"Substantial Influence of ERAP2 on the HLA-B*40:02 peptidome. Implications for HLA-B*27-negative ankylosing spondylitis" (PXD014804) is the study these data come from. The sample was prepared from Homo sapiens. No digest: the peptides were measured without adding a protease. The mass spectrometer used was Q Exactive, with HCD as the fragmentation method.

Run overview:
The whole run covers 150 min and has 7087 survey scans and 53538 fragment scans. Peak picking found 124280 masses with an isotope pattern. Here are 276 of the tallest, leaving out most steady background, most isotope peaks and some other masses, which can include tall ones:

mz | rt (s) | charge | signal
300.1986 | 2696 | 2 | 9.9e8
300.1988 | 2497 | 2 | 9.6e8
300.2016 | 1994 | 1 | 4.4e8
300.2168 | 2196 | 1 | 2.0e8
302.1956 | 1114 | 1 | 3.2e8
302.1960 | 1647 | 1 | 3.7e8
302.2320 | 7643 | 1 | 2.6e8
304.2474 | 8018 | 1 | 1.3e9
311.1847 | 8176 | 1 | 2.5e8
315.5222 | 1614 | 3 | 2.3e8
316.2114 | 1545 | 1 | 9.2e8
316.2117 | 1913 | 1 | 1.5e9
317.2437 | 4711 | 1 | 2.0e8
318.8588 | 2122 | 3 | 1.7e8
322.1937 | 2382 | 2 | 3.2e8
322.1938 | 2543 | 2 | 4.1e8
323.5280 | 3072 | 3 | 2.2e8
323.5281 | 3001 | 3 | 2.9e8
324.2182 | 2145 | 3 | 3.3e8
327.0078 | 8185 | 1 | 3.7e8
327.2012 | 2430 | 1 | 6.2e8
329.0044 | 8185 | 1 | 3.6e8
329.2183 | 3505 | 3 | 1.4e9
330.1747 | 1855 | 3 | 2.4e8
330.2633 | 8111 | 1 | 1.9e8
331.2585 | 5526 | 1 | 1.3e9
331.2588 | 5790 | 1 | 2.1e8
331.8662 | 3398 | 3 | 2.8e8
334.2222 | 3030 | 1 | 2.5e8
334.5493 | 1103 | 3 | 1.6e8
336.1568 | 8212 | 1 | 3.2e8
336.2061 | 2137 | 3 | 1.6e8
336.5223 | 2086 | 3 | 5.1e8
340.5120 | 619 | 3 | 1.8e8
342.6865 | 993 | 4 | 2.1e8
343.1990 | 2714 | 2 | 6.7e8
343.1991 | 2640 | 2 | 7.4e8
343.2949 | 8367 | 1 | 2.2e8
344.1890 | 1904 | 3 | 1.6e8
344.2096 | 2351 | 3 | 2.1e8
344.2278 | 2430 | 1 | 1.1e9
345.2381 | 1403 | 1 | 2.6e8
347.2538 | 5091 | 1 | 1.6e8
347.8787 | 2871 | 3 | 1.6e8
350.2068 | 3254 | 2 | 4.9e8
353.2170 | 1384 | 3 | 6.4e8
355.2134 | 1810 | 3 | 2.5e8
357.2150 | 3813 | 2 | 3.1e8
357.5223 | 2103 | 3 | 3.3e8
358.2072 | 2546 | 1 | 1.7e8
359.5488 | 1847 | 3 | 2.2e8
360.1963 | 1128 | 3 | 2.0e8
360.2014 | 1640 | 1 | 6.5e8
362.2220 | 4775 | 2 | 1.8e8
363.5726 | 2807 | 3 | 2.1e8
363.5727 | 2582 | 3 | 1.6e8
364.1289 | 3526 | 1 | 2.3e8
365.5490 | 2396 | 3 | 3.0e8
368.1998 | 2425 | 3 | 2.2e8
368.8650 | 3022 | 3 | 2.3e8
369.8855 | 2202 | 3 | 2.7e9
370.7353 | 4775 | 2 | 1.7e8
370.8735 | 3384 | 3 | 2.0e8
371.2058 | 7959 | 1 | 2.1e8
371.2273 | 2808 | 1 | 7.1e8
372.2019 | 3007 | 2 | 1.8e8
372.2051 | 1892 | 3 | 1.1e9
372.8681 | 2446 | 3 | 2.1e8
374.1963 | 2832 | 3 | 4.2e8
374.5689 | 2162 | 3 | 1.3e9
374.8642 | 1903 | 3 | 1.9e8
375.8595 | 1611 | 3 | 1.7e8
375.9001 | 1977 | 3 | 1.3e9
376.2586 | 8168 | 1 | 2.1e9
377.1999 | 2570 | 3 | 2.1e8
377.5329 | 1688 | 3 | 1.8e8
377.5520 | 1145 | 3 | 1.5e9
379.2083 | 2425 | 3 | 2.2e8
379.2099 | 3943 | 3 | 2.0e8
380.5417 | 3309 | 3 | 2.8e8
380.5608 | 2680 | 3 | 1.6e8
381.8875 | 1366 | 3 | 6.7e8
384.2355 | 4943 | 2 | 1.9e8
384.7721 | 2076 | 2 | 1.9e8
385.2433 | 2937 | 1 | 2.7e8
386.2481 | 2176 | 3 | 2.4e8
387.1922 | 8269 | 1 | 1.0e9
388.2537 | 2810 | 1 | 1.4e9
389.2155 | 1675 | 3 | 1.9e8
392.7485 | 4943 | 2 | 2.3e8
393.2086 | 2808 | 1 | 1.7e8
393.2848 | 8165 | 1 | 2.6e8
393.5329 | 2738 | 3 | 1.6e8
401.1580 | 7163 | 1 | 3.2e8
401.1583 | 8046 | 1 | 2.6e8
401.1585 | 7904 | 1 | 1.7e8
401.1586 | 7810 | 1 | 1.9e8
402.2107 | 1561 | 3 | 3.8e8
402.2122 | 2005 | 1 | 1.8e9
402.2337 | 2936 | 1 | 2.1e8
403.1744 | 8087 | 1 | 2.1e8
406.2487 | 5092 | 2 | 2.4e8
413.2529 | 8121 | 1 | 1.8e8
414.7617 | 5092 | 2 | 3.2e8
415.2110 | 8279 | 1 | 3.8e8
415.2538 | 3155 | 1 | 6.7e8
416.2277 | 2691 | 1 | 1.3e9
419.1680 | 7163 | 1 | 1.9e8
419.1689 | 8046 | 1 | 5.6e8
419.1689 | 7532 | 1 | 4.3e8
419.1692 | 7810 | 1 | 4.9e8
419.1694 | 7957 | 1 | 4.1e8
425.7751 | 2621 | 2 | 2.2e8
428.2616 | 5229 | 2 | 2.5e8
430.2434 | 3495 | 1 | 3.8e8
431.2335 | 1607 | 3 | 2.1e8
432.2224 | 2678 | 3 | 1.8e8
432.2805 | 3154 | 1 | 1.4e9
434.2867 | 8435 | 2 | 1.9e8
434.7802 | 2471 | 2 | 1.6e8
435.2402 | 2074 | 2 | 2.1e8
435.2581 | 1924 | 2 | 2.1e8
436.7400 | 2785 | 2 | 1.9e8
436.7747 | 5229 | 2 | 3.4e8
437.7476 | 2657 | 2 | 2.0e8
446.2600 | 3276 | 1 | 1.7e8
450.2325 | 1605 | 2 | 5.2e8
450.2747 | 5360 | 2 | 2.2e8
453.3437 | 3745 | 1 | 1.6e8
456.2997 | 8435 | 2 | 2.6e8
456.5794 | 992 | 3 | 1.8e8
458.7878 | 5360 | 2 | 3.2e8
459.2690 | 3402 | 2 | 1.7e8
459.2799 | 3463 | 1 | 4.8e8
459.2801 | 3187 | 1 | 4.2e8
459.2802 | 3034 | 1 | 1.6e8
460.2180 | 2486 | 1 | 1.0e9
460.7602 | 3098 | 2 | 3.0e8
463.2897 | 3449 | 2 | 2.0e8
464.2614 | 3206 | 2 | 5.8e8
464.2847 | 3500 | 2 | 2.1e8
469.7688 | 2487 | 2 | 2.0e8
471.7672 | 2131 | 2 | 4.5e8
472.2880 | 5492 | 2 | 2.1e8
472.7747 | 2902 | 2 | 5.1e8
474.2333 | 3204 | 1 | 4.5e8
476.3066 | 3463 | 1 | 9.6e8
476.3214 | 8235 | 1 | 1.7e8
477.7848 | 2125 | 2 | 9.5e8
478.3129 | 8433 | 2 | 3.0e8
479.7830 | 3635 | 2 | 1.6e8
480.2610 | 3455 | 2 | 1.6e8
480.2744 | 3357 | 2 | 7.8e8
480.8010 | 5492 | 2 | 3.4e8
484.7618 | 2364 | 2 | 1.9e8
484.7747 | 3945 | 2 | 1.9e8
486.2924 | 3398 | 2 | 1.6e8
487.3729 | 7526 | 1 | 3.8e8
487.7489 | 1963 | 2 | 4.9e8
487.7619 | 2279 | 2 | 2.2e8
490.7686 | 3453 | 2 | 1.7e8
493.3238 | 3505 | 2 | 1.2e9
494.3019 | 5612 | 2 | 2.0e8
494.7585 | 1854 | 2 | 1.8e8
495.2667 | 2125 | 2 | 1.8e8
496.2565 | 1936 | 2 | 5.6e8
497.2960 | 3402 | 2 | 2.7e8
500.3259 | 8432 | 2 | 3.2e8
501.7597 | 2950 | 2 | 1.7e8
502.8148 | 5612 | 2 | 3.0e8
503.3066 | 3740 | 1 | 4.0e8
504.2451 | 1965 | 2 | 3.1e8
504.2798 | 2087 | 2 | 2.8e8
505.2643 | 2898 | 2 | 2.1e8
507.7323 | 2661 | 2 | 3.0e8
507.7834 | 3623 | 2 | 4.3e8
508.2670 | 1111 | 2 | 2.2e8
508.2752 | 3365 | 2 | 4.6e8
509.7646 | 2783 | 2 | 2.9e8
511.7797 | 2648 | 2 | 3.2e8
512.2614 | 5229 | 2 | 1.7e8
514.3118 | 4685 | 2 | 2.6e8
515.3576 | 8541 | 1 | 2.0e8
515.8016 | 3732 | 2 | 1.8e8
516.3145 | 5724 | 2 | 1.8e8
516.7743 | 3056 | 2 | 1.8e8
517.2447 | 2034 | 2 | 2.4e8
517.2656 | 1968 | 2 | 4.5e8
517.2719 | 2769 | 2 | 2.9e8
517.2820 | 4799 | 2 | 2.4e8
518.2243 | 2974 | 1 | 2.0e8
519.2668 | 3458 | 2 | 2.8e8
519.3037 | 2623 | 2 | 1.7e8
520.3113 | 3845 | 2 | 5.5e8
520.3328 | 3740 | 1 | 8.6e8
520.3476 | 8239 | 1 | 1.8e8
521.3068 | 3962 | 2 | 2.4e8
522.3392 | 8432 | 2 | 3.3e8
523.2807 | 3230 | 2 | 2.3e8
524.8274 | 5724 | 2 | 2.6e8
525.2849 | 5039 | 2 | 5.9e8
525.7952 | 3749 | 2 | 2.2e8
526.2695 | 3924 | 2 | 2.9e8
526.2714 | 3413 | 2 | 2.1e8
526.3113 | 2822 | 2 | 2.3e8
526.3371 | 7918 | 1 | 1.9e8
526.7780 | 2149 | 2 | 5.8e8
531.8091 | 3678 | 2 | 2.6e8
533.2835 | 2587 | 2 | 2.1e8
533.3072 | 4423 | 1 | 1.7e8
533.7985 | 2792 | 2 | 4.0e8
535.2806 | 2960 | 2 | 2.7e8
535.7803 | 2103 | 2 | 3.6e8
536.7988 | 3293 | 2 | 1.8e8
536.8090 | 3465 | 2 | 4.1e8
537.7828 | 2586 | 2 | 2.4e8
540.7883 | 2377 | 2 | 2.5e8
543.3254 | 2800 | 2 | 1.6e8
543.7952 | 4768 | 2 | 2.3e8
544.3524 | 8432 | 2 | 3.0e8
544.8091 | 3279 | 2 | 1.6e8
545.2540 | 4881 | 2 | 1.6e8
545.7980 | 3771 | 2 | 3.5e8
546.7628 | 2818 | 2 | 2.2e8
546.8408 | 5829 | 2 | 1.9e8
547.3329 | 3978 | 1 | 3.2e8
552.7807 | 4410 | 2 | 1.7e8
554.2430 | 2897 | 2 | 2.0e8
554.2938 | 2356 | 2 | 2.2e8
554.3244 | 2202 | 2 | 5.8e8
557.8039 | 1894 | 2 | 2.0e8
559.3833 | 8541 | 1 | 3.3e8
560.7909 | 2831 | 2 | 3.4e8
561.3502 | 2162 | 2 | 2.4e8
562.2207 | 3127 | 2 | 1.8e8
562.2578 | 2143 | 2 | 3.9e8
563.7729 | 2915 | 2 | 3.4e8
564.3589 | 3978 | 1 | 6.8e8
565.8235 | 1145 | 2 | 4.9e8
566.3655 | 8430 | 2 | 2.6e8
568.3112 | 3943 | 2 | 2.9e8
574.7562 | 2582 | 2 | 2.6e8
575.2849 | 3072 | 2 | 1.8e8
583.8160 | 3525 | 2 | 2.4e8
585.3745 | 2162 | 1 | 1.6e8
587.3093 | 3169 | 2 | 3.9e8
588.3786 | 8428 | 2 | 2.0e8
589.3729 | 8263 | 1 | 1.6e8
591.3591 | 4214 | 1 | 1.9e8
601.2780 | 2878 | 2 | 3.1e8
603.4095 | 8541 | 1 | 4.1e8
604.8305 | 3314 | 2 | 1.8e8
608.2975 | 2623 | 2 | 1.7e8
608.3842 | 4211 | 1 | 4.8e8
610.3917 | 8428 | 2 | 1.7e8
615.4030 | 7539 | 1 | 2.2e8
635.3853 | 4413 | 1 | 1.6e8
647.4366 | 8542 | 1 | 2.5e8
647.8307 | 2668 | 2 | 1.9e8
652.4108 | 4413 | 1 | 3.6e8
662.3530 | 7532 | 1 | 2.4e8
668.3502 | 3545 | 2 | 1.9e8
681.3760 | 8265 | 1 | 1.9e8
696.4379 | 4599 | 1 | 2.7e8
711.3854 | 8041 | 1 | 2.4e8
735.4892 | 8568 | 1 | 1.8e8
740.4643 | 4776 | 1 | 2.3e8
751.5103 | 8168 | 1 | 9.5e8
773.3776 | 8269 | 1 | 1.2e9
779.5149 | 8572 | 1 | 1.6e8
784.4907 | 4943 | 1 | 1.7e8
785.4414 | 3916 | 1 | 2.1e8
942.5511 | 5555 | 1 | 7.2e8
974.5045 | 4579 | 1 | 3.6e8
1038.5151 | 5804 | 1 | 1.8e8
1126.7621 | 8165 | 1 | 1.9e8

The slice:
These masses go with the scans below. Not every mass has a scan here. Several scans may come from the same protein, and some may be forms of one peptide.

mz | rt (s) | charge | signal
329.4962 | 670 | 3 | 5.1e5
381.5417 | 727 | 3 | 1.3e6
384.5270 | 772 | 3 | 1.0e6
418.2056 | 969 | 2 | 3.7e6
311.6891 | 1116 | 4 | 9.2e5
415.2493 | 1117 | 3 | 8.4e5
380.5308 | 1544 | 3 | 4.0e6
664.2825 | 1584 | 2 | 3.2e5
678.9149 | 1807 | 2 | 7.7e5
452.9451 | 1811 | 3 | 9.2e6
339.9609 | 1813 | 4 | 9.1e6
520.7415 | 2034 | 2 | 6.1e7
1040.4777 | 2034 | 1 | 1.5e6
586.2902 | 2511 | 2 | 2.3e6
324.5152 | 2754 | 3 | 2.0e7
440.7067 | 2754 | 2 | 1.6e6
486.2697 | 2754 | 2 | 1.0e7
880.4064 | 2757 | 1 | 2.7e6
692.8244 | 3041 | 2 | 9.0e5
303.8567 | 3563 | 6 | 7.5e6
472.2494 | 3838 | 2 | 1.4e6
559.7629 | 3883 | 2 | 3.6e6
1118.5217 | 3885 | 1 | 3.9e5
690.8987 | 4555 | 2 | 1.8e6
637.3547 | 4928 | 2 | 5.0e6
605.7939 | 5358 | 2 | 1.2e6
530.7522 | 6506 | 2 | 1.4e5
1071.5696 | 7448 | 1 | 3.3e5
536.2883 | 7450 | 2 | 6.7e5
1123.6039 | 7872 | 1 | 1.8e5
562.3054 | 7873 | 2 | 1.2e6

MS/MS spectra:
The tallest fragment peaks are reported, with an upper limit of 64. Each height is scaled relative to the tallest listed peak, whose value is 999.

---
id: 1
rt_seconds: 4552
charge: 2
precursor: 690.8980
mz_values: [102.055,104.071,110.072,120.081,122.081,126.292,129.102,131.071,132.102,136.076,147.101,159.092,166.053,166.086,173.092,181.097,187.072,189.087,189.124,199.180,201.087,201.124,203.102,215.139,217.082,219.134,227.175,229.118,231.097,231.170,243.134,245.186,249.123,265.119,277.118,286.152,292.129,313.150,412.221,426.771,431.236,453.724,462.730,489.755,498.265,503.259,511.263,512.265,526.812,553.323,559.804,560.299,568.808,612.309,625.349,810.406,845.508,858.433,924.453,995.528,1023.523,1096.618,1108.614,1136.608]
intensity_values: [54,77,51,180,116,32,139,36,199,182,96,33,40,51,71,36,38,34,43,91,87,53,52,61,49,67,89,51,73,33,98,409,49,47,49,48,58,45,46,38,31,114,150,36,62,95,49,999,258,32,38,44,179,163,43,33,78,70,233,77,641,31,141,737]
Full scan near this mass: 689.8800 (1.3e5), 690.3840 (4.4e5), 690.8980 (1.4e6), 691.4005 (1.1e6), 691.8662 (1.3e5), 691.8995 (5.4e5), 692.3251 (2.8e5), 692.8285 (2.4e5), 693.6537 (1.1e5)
Candidates:
* REPQTPTNVIIL (prob. 0.98)
Protein: Nuclear pore complex protein Nup88 (NUP88, Q99567)
Fragment matches: 512.265: b9++ | 1136.608: b10 | 1023.523: b9 | 245.186: y2 | 924.453: b8 | 132.102: y1 | 568.808: b10++ | 612.309: b5 | 462.730: b8++ | 1108.614: a10 | 453.724: b8-H2O++ | 503.259: b9-H2O++ | 227.175: y2-H2O | 995.528: a9 | 102.055: imm(E) | 511.263: b4 | 286.152: b2 | 412.221: int(PTNV) | 313.150: int(PTN) | 560.299: b10-NH3++ | 625.349: b11++ | 559.804: b10-H2O++ | 810.406: b7

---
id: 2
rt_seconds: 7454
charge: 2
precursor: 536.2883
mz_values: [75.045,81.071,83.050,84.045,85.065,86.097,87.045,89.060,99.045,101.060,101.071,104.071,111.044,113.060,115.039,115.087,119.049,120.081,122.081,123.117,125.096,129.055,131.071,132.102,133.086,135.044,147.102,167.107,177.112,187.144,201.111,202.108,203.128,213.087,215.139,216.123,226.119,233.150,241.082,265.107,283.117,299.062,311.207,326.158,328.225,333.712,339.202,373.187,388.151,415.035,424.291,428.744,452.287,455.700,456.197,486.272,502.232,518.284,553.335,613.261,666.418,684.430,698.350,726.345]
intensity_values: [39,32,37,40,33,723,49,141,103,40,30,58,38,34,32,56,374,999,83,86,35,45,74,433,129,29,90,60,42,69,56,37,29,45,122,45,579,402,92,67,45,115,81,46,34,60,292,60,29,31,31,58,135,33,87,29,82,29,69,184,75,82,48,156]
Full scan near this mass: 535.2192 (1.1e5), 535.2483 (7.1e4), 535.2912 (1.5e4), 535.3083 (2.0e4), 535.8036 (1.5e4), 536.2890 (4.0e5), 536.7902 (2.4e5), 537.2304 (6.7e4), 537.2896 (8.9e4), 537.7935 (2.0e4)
Candidates:
* (pyro)-QEFPQILTL (prob. 0.99)
Protein: Endoplasmic reticulum aminopeptidase 1 (ERAP1, Q9NZ08)
Fragment matches: 120.081: imm(F) | 86.097: imm(L/I) | 226.119: int(PQ) | 132.102: y1 | 233.150: y2 | 339.202: int(PQI) | 613.261: b5 | 726.345: b6 | 452.287: int(PQIL) | 215.139: y2-H2O | 241.082: b2 | 502.232: int(EFPQ) | 684.430: y6 | 666.418: y6-H2O | 553.335: int(PQILT) | 373.187: int(FPQ) | 698.350: a6 | 213.087: a2 | 84.045: a1 | 328.225: y3-H2O | 101.071: imm(Q) | 388.151: b3 | 486.272: int(FPQI)

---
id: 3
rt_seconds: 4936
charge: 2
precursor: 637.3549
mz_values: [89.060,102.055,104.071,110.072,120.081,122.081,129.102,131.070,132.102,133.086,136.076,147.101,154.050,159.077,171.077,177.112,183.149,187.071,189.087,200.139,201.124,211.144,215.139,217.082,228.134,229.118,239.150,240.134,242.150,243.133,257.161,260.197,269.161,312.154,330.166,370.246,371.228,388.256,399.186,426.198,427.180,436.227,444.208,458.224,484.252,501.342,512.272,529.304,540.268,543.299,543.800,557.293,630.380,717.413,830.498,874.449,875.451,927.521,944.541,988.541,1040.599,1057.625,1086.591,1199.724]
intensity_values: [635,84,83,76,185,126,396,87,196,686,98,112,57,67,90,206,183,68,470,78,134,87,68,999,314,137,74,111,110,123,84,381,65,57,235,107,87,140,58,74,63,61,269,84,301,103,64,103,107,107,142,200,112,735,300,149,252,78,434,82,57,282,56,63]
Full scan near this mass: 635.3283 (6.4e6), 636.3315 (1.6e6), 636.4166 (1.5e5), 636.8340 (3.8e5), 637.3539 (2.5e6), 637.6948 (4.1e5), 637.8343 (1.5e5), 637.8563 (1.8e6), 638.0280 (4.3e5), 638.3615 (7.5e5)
Candidates:
* SELNISEIQKL (prob. 0.99)
Protein: Protein bicaudal D homolog 2 (BICD2, Q8TD16) (or a close relative)
Fragment matches: 217.082: b2 | 717.413: y6 | 189.087: a2 | 944.541: y8 | 260.197: y2 | 228.134: int(LN) | 830.498: y7 | 1057.625: y9 | 444.208: b4 | 330.166: b3 | 557.293: b5 | 132.102: y1 | 388.256: y3 | 201.124: int(IS) | 243.133: int(EL) | 630.380: y5 | 242.150: int(IQ) | 370.246: y3-H2O | 540.268: b5-NH3 | 501.342: y4 | 371.228: y3-NH3 | 102.055: imm(E) | 458.224: int(SEIQ) | 257.161: int(QK) | 927.521: y8-NH3 | 200.139: int(LN-CO) | 426.198: b4-H2O | 215.139: int(EL-CO) | 427.180: b4-NH3 | 1040.599: y9-NH3 | 312.154: b3-H2O

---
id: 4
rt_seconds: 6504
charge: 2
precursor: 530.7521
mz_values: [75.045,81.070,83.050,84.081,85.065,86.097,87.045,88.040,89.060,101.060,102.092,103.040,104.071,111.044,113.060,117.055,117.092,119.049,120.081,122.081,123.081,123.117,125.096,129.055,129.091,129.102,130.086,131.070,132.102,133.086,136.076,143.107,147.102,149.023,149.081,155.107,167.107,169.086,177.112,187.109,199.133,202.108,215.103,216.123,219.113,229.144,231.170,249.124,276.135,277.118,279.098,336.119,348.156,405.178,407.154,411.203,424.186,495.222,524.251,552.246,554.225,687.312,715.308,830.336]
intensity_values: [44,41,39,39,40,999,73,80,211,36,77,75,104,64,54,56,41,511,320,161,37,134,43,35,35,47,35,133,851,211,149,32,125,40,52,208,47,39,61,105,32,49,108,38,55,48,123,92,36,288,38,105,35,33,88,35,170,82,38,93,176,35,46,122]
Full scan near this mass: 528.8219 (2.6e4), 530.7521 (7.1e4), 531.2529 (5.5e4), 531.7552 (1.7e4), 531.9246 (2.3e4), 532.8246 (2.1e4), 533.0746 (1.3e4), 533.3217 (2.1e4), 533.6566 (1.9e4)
Candidates:
* FEFAGYDVL (prob. 0.99)
Protein: Arginine--tRNA ligase, cytoplasmic (RARS1, P54136)
Fragment matches: 86.097: imm(L/I) | 132.102: y1 | 120.081: imm(F) | 277.118: b2 | 424.186: b3 | 136.076: imm(Y) | 231.170: y2 | 830.336: b7 | 215.103: int(DV) | 336.119: int(GYD) | 187.109: int(DV-CO) | 552.246: b5 | 249.124: a2 | 407.154: int(AGYD) | 495.222: b4 | 88.040: imm(D) | 219.113: int(FA) | 715.308: b6 | 524.251: a5 | 279.098: int(YD) | 276.135: int(FAG) | 687.312: a6 | 348.156: int(EFA) | 405.178: int(EFAG)

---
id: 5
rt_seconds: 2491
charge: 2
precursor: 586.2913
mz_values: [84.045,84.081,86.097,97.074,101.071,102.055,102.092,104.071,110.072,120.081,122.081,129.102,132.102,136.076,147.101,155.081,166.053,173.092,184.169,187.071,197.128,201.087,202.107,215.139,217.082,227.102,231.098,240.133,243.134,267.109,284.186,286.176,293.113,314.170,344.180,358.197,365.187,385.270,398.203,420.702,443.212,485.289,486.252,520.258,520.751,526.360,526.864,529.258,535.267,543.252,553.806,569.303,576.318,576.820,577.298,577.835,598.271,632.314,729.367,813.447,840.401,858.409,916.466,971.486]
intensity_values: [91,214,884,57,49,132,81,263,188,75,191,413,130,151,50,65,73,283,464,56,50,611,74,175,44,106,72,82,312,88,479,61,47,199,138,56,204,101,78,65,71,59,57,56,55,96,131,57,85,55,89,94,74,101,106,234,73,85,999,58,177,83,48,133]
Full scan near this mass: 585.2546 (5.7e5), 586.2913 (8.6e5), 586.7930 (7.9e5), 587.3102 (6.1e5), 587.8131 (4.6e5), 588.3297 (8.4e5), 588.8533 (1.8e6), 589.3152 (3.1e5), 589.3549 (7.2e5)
Candidates:
* AEIEPPHHEL (prob. 0.99)
Protein: STE20-like serine/threonine-protein kinase (SLK, Q9H2G2)
Fragment matches: 729.367: y6 | 86.097: imm(L/I) | 201.087: b2 | 243.134: y2-H2O | 173.092: a2 | 365.187: y6++ | 314.170: b3 | 110.072: imm(H) | 840.401: y7-H2O | 971.486: y8 | 102.055: imm(E) | 132.102: y1 | 227.102: int(EP) | 84.045: imm(E-H2O) | 267.109: int(HE) | 535.267: y4 | 632.314: y5 | 858.409: y7 | 398.203: y3 | 598.271: int(PPHHE) | 443.212: b4 | 420.702: y7-H2O++ | 286.176: a3 | 486.252: y8++

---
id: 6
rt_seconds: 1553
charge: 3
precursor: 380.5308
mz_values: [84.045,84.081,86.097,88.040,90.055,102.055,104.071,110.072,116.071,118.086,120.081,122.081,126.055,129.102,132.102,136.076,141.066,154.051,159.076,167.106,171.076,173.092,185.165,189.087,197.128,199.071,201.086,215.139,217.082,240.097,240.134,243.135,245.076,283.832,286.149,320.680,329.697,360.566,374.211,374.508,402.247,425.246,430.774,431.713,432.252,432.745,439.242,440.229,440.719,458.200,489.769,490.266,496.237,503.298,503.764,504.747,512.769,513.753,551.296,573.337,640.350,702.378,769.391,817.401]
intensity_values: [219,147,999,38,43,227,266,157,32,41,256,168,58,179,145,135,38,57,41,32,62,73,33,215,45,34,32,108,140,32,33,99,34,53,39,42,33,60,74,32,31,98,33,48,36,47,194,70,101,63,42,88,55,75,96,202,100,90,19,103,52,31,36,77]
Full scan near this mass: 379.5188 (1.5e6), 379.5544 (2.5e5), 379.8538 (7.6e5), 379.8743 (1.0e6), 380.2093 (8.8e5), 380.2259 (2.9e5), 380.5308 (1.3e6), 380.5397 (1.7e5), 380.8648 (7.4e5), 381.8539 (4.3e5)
Candidates:
* LEQEHTNRL (prob. 0.99)
Protein: STE20-like serine/threonine-protein kinase (SLK, Q9H2G2)
Fragment matches: 86.097: imm(L/I) | 102.055: imm(E) | 84.045: imm(E-H2O) | 504.747: b8++ | 110.072: imm(H) | 132.102: y1 | 215.139: a2 | 440.719: y7-NH3++ | 243.135: b2 | 513.753: y8++ | 503.298: y4 | 440.229: y7-H2O++ | 496.237: b8-NH3++ | 640.350: y5 | 320.680: y5++ | 769.391: y6 | 402.247: y3

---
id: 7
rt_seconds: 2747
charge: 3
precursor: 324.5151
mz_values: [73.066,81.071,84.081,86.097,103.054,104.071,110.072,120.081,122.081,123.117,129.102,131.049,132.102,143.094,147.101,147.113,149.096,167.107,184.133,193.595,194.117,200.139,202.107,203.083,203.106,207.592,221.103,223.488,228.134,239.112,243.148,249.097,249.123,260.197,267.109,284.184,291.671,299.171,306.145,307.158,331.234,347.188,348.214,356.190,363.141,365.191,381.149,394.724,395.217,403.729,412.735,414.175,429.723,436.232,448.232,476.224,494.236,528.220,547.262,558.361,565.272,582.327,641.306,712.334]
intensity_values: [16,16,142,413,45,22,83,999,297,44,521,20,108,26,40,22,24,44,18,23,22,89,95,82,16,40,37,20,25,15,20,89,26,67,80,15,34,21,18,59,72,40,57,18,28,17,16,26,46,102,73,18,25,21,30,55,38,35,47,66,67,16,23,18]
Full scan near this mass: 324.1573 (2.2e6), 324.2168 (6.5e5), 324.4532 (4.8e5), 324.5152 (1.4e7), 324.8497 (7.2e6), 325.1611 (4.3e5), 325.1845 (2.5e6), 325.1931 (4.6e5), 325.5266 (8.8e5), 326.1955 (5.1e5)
Candidates:
* FEHGGLAKL (prob. 0.99)
Protein: Protein bicaudal D homolog 2 (BICD2, Q8TD16)
Fragment matches: 120.081: imm(F) | 86.097: imm(L/I) | 84.081: imm(K-NH3) | 132.102: y1 | 403.729: y8-H2O++ | 200.139: int(AK) | 249.097: int(EH-H2O) | 110.072: imm(H) | 267.109: int(EH) | 412.735: y8++ | 331.234: y3 | 260.197: y2 | 558.361: y6 | 348.214: y7++ | 207.592: b3++ | 528.220: b5 | 249.123: a2 | 228.134: int(GGL) | 641.306: b6 | 299.171: int(GGLA) | 712.334: b7 | 414.175: b3 | 365.191: int(HGGL) | 381.149: int(EHGG) | 239.112: int(EH-CO)

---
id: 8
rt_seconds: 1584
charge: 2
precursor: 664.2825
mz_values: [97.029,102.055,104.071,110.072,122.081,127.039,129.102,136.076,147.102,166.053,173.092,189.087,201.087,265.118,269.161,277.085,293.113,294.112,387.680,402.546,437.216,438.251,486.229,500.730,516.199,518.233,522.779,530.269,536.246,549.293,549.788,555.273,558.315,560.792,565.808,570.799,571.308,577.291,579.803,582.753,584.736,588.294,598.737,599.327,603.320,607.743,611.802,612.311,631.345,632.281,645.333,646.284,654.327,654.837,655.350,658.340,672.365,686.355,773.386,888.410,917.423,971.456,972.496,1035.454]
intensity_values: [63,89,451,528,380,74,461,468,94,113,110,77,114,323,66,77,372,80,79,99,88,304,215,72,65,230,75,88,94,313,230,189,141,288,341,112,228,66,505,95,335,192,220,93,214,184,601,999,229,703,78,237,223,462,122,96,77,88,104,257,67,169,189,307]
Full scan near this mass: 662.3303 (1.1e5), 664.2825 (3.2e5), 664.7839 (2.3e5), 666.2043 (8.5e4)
Candidates:
* YEM(ox)DSSSRSHL (prob. 0.99)
Protein: SH2B adapter protein 3 (SH2B3, Q9UQQ2)
Fragment matches: 632.281: precursor-CH4SO++ | 110.072: imm(H) | 136.076: imm(Y) | 293.113: b2 | 265.118: a2 | 1035.454: y9 | 888.410: y8 | 518.233: y9++ | 598.737: b10++ | 486.229: y9-CH4SO++ | 971.456: y9-CH4SO | 773.386: y7 | 582.753: y10++ | 599.327: y5 | 102.055: imm(E) | 686.355: y6 | 269.161: y2

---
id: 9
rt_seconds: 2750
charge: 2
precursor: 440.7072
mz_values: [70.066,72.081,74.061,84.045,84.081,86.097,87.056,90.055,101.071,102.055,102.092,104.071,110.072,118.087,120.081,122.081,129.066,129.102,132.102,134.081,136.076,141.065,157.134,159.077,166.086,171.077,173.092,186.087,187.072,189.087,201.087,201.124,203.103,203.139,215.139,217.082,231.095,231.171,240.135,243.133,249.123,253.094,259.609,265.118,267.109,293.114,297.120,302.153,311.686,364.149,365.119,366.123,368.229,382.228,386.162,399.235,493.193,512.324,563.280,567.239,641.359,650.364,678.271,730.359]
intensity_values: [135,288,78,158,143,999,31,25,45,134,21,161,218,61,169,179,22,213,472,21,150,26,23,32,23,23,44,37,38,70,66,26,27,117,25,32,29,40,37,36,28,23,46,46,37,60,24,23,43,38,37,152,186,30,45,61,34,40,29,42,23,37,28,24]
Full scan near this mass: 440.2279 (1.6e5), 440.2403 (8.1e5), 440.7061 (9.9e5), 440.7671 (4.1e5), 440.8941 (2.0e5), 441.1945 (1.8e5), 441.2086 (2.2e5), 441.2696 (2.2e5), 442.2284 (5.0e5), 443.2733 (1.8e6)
Candidates:
* YEAEGQAL (prob. 0.95)
Protein: Protein bicaudal D homolog 2 (BICD2, Q8TD16)
Fragment matches: 86.097: imm(L/I) | 132.102: y1 | 84.045: imm(E-H2O) | 136.076: imm(Y) | 102.055: imm(E) | 203.139: y2 | 293.114: b2 | 265.118: a2 | 101.071: imm(Q) | 364.149: b3 | 493.193: b4 | 678.271: b6

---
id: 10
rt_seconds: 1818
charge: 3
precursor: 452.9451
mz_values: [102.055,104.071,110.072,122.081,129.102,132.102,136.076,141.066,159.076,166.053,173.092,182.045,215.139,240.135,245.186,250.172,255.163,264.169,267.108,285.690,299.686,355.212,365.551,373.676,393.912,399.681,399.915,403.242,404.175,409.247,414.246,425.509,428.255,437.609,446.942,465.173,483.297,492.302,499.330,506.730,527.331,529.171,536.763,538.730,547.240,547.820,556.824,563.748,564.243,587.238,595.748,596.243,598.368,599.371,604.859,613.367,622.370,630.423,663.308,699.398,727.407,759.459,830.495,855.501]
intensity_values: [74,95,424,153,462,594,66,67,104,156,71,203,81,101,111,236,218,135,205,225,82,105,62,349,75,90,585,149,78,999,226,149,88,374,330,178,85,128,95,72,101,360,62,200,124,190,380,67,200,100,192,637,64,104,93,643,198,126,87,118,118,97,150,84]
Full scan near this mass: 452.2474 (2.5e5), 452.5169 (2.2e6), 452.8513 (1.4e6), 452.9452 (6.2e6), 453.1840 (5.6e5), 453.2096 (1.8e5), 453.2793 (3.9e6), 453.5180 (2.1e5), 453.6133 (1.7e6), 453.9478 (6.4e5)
Candidates:
* REKLAEKKELL (prob. 0.99)
Protein: NF-kappa-B essential modulator (IKBKG, Q9Y6K9)
Fragment matches: 613.367: b10++ | 132.102: y1 | 556.824: b9++ | 446.942: precursor-H2O+++ | 414.246: b3 | 255.163: b4-H2O++ | 547.820: b9-H2O++ | 830.495: y7 | 264.169: b4++ | 492.302: b8++ | 630.423: y5 | 727.407: b6 | 245.186: y2 | 527.331: b4 | 759.459: y6 | 604.859: b10-NH3++ | 428.255: b7++ | 483.297: b8-H2O++ | 855.501: b7 | 299.686: b5++ | 102.055: imm(E) | 598.368: b5

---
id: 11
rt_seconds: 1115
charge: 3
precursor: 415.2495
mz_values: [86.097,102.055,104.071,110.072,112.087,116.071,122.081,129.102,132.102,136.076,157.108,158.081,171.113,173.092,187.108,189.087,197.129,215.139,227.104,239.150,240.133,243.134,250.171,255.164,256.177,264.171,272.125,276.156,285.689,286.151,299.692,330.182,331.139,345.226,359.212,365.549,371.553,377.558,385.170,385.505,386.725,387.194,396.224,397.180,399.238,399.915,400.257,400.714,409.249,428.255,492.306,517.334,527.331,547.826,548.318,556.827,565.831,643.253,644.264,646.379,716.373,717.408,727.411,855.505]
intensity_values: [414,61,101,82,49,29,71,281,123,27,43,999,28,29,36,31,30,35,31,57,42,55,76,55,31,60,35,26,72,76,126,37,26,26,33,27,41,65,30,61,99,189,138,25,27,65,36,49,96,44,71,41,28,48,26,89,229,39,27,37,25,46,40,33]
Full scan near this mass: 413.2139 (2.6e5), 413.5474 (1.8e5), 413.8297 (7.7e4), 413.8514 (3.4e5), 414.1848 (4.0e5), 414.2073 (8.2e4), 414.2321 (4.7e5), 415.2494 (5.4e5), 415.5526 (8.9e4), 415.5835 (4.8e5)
Compared with scan 10, the neutral mass is about 113.09 Da lighter. Recurring here: that scan's b4, b4++, b6, b7, b7++, b8++, b9++ and y1. Moved by the same mass: scan 10's y5 to 517.334 (y4 here), y6 to 646.379 (y5 here), y7 to 717.408 (y6 here).
Candidates:
* REKLAEKKEL (prob. 0.98)
Protein: NF-kappa-B essential modulator (IKBKG, Q9Y6K9)
Fragment matches: 86.097: imm(L/I) | 132.102: y1 | 409.249: precursor-H2O+++ | 556.827: b9++ | 286.151: b2 | 492.306: b8++ | 102.055: imm(E) | 264.171: b4++ | 255.164: b4-H2O++ | 243.134: y2-H2O | 112.087: imm(R-NH3) | 547.826: b9-H2O++ | 717.408: y6 | 428.255: b7++ | 517.334: y4 | 727.411: b6 | 646.379: y5 | 855.505: b7 | 359.212: y6++ | 527.331: b4 | 548.318: b9-NH3++

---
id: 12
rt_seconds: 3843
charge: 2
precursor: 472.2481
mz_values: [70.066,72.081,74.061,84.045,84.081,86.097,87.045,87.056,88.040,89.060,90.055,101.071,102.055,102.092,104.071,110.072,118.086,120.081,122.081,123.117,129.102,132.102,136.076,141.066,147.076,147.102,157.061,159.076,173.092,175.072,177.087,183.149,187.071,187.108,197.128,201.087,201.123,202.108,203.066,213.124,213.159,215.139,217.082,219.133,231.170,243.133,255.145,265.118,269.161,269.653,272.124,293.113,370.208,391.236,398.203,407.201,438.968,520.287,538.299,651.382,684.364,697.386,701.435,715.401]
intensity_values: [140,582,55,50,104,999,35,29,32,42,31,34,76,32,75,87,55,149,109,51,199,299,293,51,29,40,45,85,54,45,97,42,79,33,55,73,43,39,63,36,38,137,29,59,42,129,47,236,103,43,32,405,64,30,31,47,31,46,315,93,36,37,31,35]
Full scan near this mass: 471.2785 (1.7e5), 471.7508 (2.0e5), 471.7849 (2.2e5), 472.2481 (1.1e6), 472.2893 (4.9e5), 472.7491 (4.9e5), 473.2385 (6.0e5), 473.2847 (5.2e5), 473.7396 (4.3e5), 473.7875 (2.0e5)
Candidates:
* YEIPATHL (prob. 0.99)
Protein: F-box/LRR-repeat protein 3 (FBXL3, Q9UKT7)
Fragment matches: 86.097: imm(L/I) | 293.113: b2 | 538.299: y5 | 132.102: y1 | 136.076: imm(Y) | 265.118: a2 | 70.066: imm(P) | 215.139: int(EI-CO) | 243.133: int(EI) | 269.161: y2 | 651.382: y6 | 110.072: imm(H) | 102.055: imm(E) | 370.208: y3 | 74.061: imm(T) | 173.092: int(AT) | 84.045: imm(E-H2O) | 407.201: int(PATH) | 520.287: y5-H2O | 269.653: y5++

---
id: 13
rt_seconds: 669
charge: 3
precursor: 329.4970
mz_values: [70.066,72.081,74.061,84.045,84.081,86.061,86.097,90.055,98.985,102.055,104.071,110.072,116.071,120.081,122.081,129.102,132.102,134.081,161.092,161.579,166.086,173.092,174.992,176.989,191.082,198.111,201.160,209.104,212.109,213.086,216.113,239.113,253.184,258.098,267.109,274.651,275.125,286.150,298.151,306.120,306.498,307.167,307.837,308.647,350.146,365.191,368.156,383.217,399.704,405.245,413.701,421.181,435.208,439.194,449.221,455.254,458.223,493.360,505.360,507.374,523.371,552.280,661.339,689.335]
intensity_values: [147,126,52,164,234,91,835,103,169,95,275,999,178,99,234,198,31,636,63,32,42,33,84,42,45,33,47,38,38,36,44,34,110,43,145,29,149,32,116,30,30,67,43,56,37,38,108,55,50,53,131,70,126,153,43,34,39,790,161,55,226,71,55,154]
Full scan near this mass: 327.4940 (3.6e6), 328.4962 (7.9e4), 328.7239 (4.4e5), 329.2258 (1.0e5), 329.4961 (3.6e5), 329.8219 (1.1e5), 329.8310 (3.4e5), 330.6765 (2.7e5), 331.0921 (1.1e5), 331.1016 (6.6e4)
Candidates:
* HETALHHAA (prob. 0.99)
Protein: Ankyrin repeat and SOCS box protein 13 (ASB13, Q8WXK3)
Fragment matches: 110.072: imm(H) | 86.097: imm(L/I) | 84.045: imm(E-H2O) | 689.335: b6 | 439.194: b4 | 267.109: b2 | 413.701: b7++ | 435.208: y4 | 298.151: y3 | 368.156: b3 | 90.055: y1 | 102.055: imm(E) | 552.280: b5 | 421.181: b4-H2O | 161.092: y2 | 661.339: a6 | 74.061: imm(T) | 449.221: b8++ | 350.146: b3-H2O | 239.113: a2 | 274.651: y5++

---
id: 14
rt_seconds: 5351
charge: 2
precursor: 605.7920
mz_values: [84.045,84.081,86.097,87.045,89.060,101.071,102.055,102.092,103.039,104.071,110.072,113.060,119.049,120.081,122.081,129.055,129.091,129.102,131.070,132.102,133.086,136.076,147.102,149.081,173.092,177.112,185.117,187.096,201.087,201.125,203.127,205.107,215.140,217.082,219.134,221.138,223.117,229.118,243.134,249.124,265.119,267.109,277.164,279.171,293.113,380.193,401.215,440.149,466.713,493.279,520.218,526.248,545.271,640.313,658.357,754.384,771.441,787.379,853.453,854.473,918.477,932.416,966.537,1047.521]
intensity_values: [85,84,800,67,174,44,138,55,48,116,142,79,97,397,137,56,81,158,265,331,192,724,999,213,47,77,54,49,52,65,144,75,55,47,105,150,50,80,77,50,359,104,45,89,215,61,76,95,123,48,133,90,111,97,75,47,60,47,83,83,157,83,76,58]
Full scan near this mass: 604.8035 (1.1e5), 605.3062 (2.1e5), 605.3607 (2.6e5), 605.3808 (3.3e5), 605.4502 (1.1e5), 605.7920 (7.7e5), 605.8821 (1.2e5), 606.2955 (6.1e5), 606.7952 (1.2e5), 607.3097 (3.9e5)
Candidates:
* YEM(ox)ILHEFL (prob. 0.99)
Protein: Vacuolar protein sorting-associated protein 41 homolog (VPS41, P49754)
Fragment matches: 86.097: imm(L/I) | 136.076: imm(Y) | 120.081: imm(F) | 265.119: a2 | 132.102: y1 | 293.113: b2 | 918.477: y7 | 110.072: imm(H) | 102.055: imm(E) | 466.713: b7++ | 545.271: y4 | 267.109: int(HE) | 440.149: b3 | 279.171: y2 | 84.045: imm(E-H2O) | 854.473: y7-CH4SO | 932.416: b7 | 658.357: y5 | 380.193: int(LHE) | 771.441: y6 | 1047.521: y8 | 493.279: int(ILHE)

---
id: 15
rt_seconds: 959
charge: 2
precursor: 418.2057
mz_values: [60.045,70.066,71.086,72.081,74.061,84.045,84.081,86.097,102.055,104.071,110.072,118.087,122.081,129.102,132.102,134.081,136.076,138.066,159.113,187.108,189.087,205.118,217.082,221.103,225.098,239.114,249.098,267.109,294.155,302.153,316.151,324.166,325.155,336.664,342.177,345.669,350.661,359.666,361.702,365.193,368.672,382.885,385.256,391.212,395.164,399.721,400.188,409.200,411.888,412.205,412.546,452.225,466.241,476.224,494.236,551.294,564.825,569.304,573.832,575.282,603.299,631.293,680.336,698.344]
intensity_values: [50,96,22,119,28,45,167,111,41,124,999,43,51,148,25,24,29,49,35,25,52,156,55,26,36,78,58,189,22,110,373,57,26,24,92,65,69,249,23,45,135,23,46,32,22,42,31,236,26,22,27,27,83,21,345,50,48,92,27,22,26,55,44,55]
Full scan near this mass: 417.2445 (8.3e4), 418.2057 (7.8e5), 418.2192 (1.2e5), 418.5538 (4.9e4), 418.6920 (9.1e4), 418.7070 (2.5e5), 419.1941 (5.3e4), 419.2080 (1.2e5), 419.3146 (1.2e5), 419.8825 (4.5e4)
Candidates:
* HEAGVHSV (prob. 0.99)
Protein: Nuclear pore complex protein Nup88 (NUP88, Q99567)
Fragment matches: 110.072: imm(H) | 316.151: b6++ | 494.236: b5 | 359.666: b7++ | 409.200: precursor-H2O++ | 267.109: b2 | 205.118: y2 | 72.081: imm(V) | 569.304: y6 | 342.177: y3 | 466.241: a5 | 239.114: a2 | 350.661: b7-H2O++ | 249.098: b2-H2O | 324.166: y3-H2O | 698.344: y7 | 631.293: b6 | 60.045: imm(S) | 551.294: y6-H2O | 84.045: imm(E-H2O) | 365.193: int(AGVH) | 680.336: y7-H2O | 118.087: y1 | 102.055: imm(E) | 225.098: int(HS) | 603.299: a6 | 187.108: y2-H2O | 395.164: b4 | 294.155: int(GVH) | 476.224: b5-H2O

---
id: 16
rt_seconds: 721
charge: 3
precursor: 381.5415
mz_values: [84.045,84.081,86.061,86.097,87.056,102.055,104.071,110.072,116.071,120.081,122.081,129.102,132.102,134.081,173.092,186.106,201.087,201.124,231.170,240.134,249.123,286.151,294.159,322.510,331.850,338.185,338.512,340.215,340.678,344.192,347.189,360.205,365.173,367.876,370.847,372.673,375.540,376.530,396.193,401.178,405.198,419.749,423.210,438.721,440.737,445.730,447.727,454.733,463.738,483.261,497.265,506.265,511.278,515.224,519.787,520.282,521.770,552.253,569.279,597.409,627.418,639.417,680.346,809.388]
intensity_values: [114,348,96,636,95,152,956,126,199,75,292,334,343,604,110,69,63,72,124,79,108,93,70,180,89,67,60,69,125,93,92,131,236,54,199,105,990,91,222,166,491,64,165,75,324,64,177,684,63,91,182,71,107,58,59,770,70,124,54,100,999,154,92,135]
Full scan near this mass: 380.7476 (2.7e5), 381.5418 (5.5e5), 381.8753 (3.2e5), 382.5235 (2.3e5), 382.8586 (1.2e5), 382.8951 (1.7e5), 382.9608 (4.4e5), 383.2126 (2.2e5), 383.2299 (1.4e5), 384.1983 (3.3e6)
Candidates: no reliable match

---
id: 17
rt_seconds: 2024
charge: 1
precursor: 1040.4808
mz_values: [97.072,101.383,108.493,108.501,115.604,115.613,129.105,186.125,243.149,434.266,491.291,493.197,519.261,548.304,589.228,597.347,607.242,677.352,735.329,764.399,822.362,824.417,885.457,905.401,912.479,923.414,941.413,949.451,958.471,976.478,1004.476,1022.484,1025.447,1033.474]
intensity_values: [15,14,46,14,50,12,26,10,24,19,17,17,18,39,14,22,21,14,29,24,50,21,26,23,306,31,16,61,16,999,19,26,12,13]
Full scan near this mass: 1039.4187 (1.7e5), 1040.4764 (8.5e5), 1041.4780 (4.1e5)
Candidates:
* SEFEGGKSTV (prob. 0.90)
Protein: Nuclear pore complex protein Nup88 (NUP88, Q99567)
Fragment matches: 822.362: b8 | 548.304: y6 | 923.414: b9 | 735.329: b7 | 1022.484: precursor-H2O | 905.401: b9-H2O | 824.417: y8 | 607.242: b6 | 434.266: y4 | 491.291: y5 | 493.197: b4 | 589.228: b6-H2O | 677.352: y7

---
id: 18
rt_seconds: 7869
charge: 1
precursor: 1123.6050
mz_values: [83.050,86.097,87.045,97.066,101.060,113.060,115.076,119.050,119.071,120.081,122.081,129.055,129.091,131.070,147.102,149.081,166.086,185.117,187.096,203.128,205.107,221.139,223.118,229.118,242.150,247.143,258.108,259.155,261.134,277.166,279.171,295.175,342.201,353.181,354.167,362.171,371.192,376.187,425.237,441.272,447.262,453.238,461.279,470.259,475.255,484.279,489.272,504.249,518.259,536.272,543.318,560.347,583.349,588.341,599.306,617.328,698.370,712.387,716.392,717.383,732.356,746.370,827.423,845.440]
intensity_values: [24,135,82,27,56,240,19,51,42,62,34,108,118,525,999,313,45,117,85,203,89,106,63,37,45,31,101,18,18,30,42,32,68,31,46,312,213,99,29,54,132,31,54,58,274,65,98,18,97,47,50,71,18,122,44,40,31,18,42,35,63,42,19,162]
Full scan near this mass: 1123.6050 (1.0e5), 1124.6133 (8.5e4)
Candidates:
* VFDLIQELF (prob. 0.99)
Protein: Sister chromatid cohesion protein PDS5 homolog A (PDS5A, Q29RF7)
Fragment matches: 362.171: b3 | 475.255: b4 | 371.192: int(IQE) | 845.440: b7 | 86.097: imm(L/I) | 447.262: a4 | 588.341: b5 | 376.187: int(FDL) | 489.272: int(FDLI) | 518.259: y4-H2O | 560.347: a5 | 342.201: int(DLI) | 484.279: int(LIQE) | 120.081: imm(F) | 470.259: int(DLIQ) | 536.272: y4 | 166.086: y1 | 716.392: b6 | 279.171: y2 | 353.181: int(IQE-H2O) | 247.143: b2 | 827.423: b7-H2O

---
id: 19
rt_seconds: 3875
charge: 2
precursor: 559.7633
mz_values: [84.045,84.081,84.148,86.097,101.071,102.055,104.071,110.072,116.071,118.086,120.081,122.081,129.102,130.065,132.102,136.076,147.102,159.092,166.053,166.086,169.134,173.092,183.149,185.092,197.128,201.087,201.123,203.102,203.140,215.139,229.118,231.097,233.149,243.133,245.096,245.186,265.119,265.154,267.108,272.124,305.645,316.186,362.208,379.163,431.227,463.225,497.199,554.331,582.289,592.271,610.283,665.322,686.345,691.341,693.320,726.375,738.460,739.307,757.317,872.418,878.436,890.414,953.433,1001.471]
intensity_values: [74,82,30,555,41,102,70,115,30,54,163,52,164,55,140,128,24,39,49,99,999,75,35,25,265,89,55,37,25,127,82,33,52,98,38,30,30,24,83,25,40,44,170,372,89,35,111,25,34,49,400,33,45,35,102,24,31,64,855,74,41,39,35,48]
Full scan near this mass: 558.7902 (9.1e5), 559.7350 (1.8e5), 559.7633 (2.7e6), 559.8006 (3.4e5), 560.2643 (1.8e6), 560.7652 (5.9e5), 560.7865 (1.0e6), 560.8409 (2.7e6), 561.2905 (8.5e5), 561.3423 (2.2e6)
Candidates:
* HETEIM(ox)PVF (prob. 0.99)
Protein: Endoplasmic reticulum aminopeptidase 1 (ERAP1, Q9NZ08)
Fragment matches: 169.134: int(PV-CO) | 757.317: b6 | 86.097: imm(L/I) | 610.283: b5 | 379.163: b6++ | 197.128: int(PV) | 362.208: y3 | 120.081: imm(F) | 215.139: int(EI-CO) | 110.072: imm(H) | 497.199: b4 | 102.055: imm(E) | 693.320: b6-CH4SO | 166.086: y1 | 243.133: int(EI) | 267.108: b2 | 84.045: imm(E-H2O) | 739.307: b6-H2O | 592.271: b5-H2O | 305.645: b5++ | 245.096: int(M(ox)P) | 203.102: int(ET-CO) | 953.433: b8 | 582.289: a5 | 231.097: int(ET) | 265.154: y2

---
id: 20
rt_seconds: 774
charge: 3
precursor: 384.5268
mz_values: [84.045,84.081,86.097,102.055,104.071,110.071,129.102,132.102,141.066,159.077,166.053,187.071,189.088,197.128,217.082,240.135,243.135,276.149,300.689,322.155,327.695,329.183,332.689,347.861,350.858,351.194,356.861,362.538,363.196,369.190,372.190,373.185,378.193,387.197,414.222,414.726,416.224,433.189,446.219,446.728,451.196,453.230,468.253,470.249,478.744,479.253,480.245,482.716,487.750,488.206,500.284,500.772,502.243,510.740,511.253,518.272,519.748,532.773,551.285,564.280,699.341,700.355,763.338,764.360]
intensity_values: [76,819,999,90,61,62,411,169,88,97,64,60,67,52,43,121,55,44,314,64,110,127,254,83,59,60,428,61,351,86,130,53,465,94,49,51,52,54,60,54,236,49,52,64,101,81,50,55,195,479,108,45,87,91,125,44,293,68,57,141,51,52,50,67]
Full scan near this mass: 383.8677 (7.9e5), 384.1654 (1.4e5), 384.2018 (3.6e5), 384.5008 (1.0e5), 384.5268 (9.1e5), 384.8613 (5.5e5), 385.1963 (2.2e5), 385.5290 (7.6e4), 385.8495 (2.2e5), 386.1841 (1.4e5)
Candidates:
* SERDM(ox)KKEL (prob. 0.90)
Protein: Nuclear pore complex protein Nup88 (NUP88, Q99567)
Fragment matches: 86.097: imm(L/I) | 84.081: imm(K-NH3) | 488.206: b4 | 363.196: precursor-CH4SO+++ | 300.689: y5-CH4SO++ | 332.689: y5++ | 132.102: y1 | 510.740: b8++ | 102.055: imm(E) | 84.045: imm(E-H2O) | 532.773: y8++ | 189.088: a2 | 446.219: b7++ | 243.135: y2-H2O | 373.185: b3 | 468.253: y7++ | 699.341: b6-CH4SO | 763.338: b6 | 500.772: y8-CH4SO++ | 217.082: b2

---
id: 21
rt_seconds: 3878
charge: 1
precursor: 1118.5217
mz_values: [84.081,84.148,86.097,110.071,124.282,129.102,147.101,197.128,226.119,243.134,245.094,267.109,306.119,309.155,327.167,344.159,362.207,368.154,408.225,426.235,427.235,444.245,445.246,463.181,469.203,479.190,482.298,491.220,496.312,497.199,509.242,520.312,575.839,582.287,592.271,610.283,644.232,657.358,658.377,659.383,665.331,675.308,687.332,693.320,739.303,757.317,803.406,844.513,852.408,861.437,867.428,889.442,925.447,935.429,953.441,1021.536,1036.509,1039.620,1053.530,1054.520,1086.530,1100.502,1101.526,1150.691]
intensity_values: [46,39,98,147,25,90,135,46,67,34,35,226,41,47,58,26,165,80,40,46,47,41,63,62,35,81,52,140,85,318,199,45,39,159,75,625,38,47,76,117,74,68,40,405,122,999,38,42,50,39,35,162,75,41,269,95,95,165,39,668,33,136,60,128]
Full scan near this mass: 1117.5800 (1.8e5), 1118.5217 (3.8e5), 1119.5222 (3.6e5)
The same neutral mass as scan 19, at another charge and at about the same time. The peaks in common include that scan's b2, b4, b5, b6, b8 and y3.
Candidates:
* HETEIM(ox)PVF (prob. 0.99)
Protein: Endoplasmic reticulum aminopeptidase 1 (ERAP1, Q9NZ08)
Fragment matches: 757.317: b6 | 1054.520: precursor-CH4SO | 610.283: b5 | 693.320: b6-CH4SO | 497.199: b4 | 953.441: b8 | 267.109: b2 | 509.242: y4 | 362.207: y3 | 889.442: b8-CH4SO | 582.287: a5 | 110.071: imm(H) | 491.220: int(TEIM(ox)) | 1100.502: precursor-H2O | 739.303: b6-H2O | 86.097: imm(L/I) | 479.190: b4-H2O | 368.154: b3 | 925.447: a8 | 592.271: b5-H2O | 445.246: y4-CH4SO | 197.128: int(PV) | 935.429: b8-H2O | 245.094: int(M(ox)P) | 469.203: a4 | 243.134: int(EI)

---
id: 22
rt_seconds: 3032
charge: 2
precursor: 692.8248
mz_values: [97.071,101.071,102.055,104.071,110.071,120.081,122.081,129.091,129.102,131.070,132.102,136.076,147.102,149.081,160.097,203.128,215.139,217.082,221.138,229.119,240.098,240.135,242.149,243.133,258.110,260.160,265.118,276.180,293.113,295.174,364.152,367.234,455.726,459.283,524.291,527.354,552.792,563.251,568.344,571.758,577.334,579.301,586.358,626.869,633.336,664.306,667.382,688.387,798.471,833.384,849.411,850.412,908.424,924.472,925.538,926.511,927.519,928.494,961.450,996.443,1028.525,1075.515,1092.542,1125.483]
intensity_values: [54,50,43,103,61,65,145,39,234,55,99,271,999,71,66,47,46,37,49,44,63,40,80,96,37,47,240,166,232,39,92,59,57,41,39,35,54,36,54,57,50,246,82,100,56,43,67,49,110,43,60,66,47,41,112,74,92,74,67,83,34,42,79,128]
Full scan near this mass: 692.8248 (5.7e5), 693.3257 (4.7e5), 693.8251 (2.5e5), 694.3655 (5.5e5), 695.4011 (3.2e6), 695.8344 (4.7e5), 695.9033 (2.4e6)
Candidates:
* YEAIRSEM(ox)EQL (prob. 0.99)
Protein: Protein bicaudal D homolog 2 (BICD2, Q8TD16)
Fragment matches: 136.076: imm(Y) | 265.118: a2 | 293.113: b2 | 1125.483: b9 | 132.102: y1 | 243.133: y2-NH3 | 364.152: b3 | 996.443: b8 | 242.149: y2-H2O | 1092.542: y9 | 849.411: b7 | 633.336: b5 | 101.071: imm(Q) | 908.424: y7 | 260.160: y2 | 102.055: imm(E) | 1075.515: y9-NH3 | 563.251: b9++

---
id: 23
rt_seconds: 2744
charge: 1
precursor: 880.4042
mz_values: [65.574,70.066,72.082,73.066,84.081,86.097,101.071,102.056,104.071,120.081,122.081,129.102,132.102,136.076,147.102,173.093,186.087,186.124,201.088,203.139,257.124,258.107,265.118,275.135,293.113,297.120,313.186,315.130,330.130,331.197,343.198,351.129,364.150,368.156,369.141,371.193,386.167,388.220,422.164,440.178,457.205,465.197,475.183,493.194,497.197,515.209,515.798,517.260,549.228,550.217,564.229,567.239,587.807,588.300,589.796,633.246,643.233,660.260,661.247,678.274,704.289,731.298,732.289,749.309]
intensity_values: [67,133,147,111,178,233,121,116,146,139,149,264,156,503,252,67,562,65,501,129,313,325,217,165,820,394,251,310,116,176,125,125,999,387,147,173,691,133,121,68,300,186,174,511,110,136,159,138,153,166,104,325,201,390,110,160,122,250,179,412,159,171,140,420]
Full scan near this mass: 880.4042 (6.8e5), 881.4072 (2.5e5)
The same neutral mass as scan 9, in a different charge state and at about the same time. Recurring here: scan 9's b2, b3, b4, b6, y1 and y2.
Candidates:
* YEAEGQAL (prob. 0.99)
Protein: Protein bicaudal D homolog 2 (BICD2, Q8TD16)
Fragment matches: 364.150: b3 | 293.113: b2 | 386.167: int(AEGQ) | 186.087: int(GQ) | 493.194: b4 | 136.076: imm(Y) | 201.088: int(EA) | 749.309: b7 | 678.274: b6 | 297.120: int(EGQ-H2O) | 588.300: y6 | 258.107: int(AEG) | 257.124: int(GQA) | 315.130: int(EGQ) | 313.186: y3-H2O | 660.260: b6-H2O | 86.097: imm(L/I) | 265.118: a2 | 465.197: a4 | 661.247: b6-NH3 | 331.197: y3 | 475.183: b4-H2O | 371.193: y4-NH3 | 731.298: b7-H2O | 550.217: b5 | 132.102: y1 | 732.289: b7-NH3 | 517.260: y5 | 388.220: y4 | 203.139: y2 | 101.071: imm(Q) | 102.056: imm(E) | 330.130: int(EAE) | 173.093: int(EA-CO)

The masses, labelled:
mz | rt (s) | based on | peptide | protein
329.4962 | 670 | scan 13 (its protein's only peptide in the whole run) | HETALHHAA | ASB13 (rests on one peptide)
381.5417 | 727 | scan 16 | unknown | -
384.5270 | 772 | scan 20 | SERDM(ox)KKEL | NUP88
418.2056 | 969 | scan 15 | HEAGVHSV | NUP88
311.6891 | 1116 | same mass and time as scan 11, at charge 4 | REKLAEKKEL | IKBKG
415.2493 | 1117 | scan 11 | REKLAEKKEL | IKBKG
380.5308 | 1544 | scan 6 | LEQEHTNRL | SLK
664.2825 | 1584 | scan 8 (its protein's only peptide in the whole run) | YEM(ox)DSSSRSHL | SH2B3 (rests on one peptide)
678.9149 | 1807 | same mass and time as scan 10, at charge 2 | REKLAEKKELL | IKBKG
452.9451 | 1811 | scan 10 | REKLAEKKELL | IKBKG
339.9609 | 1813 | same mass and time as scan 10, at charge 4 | REKLAEKKELL | IKBKG
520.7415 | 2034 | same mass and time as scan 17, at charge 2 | SEFEGGKSTV | NUP88
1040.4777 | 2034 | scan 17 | SEFEGGKSTV | NUP88
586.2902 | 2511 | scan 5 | AEIEPPHHEL | SLK
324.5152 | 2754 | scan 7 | FEHGGLAKL | BICD2
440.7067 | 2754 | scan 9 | YEAEGQAL | BICD2
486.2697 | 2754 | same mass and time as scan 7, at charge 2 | FEHGGLAKL | BICD2
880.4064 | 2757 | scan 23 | YEAEGQAL | BICD2
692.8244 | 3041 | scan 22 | YEAIRSEM(ox)EQL | BICD2
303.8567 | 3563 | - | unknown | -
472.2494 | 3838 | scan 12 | YEIPATHL | FBXL3
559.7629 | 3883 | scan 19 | HETEIM(ox)PVF | ERAP1
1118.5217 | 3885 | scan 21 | HETEIM(ox)PVF | ERAP1
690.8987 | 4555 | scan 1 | REPQTPTNVIIL | NUP88
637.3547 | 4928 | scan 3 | SELNISEIQKL | BICD2 (or a close relative)
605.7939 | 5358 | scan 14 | YEM(ox)ILHEFL | VPS41
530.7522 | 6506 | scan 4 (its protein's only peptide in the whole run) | FEFAGYDVL | RARS1 (rests on one peptide)
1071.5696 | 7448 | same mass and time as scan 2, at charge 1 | (pyro)-QEFPQILTL | ERAP1
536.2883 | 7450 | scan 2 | (pyro)-QEFPQILTL | ERAP1
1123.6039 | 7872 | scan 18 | VFDLIQELF | PDS5A
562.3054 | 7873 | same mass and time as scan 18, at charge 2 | VFDLIQELF | PDS5A

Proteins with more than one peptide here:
- Scans 1, 15, 17 and 20: 4 peptides of Nuclear pore complex protein Nup88 (NUP88, Q99567). These scans cover residues 144-153, 203-214, 409-416 and 657-665 of its 741 residues.
- Scans 2, 19 and 21: 2 peptides of Endoplasmic reticulum aminopeptidase 1 (ERAP1, Q9NZ08). These scans cover residues 666-674 and 830-838 of its 941 residues.
- Scans 3, 7, 9, 22 and 23: 4 peptides of Protein bicaudal D homolog 2 (BICD2, Q8TD16). These scans cover residues 68-78, 303-311, 338-348 and 474-481 of its 824 residues. 1 of the peptides could also come from a close relative.
- Scans 5 and 6: 2 peptides of STE20-like serine/threonine-protein kinase (SLK, Q9H2G2). These scans cover residues 229-238 and 892-900 of its 1235 residues.
- Scans 10 and 11: 2 peptides of NF-kappa-B essential modulator (IKBKG, Q9Y6K9). These scans cover residues 319-329 of its 419 residues.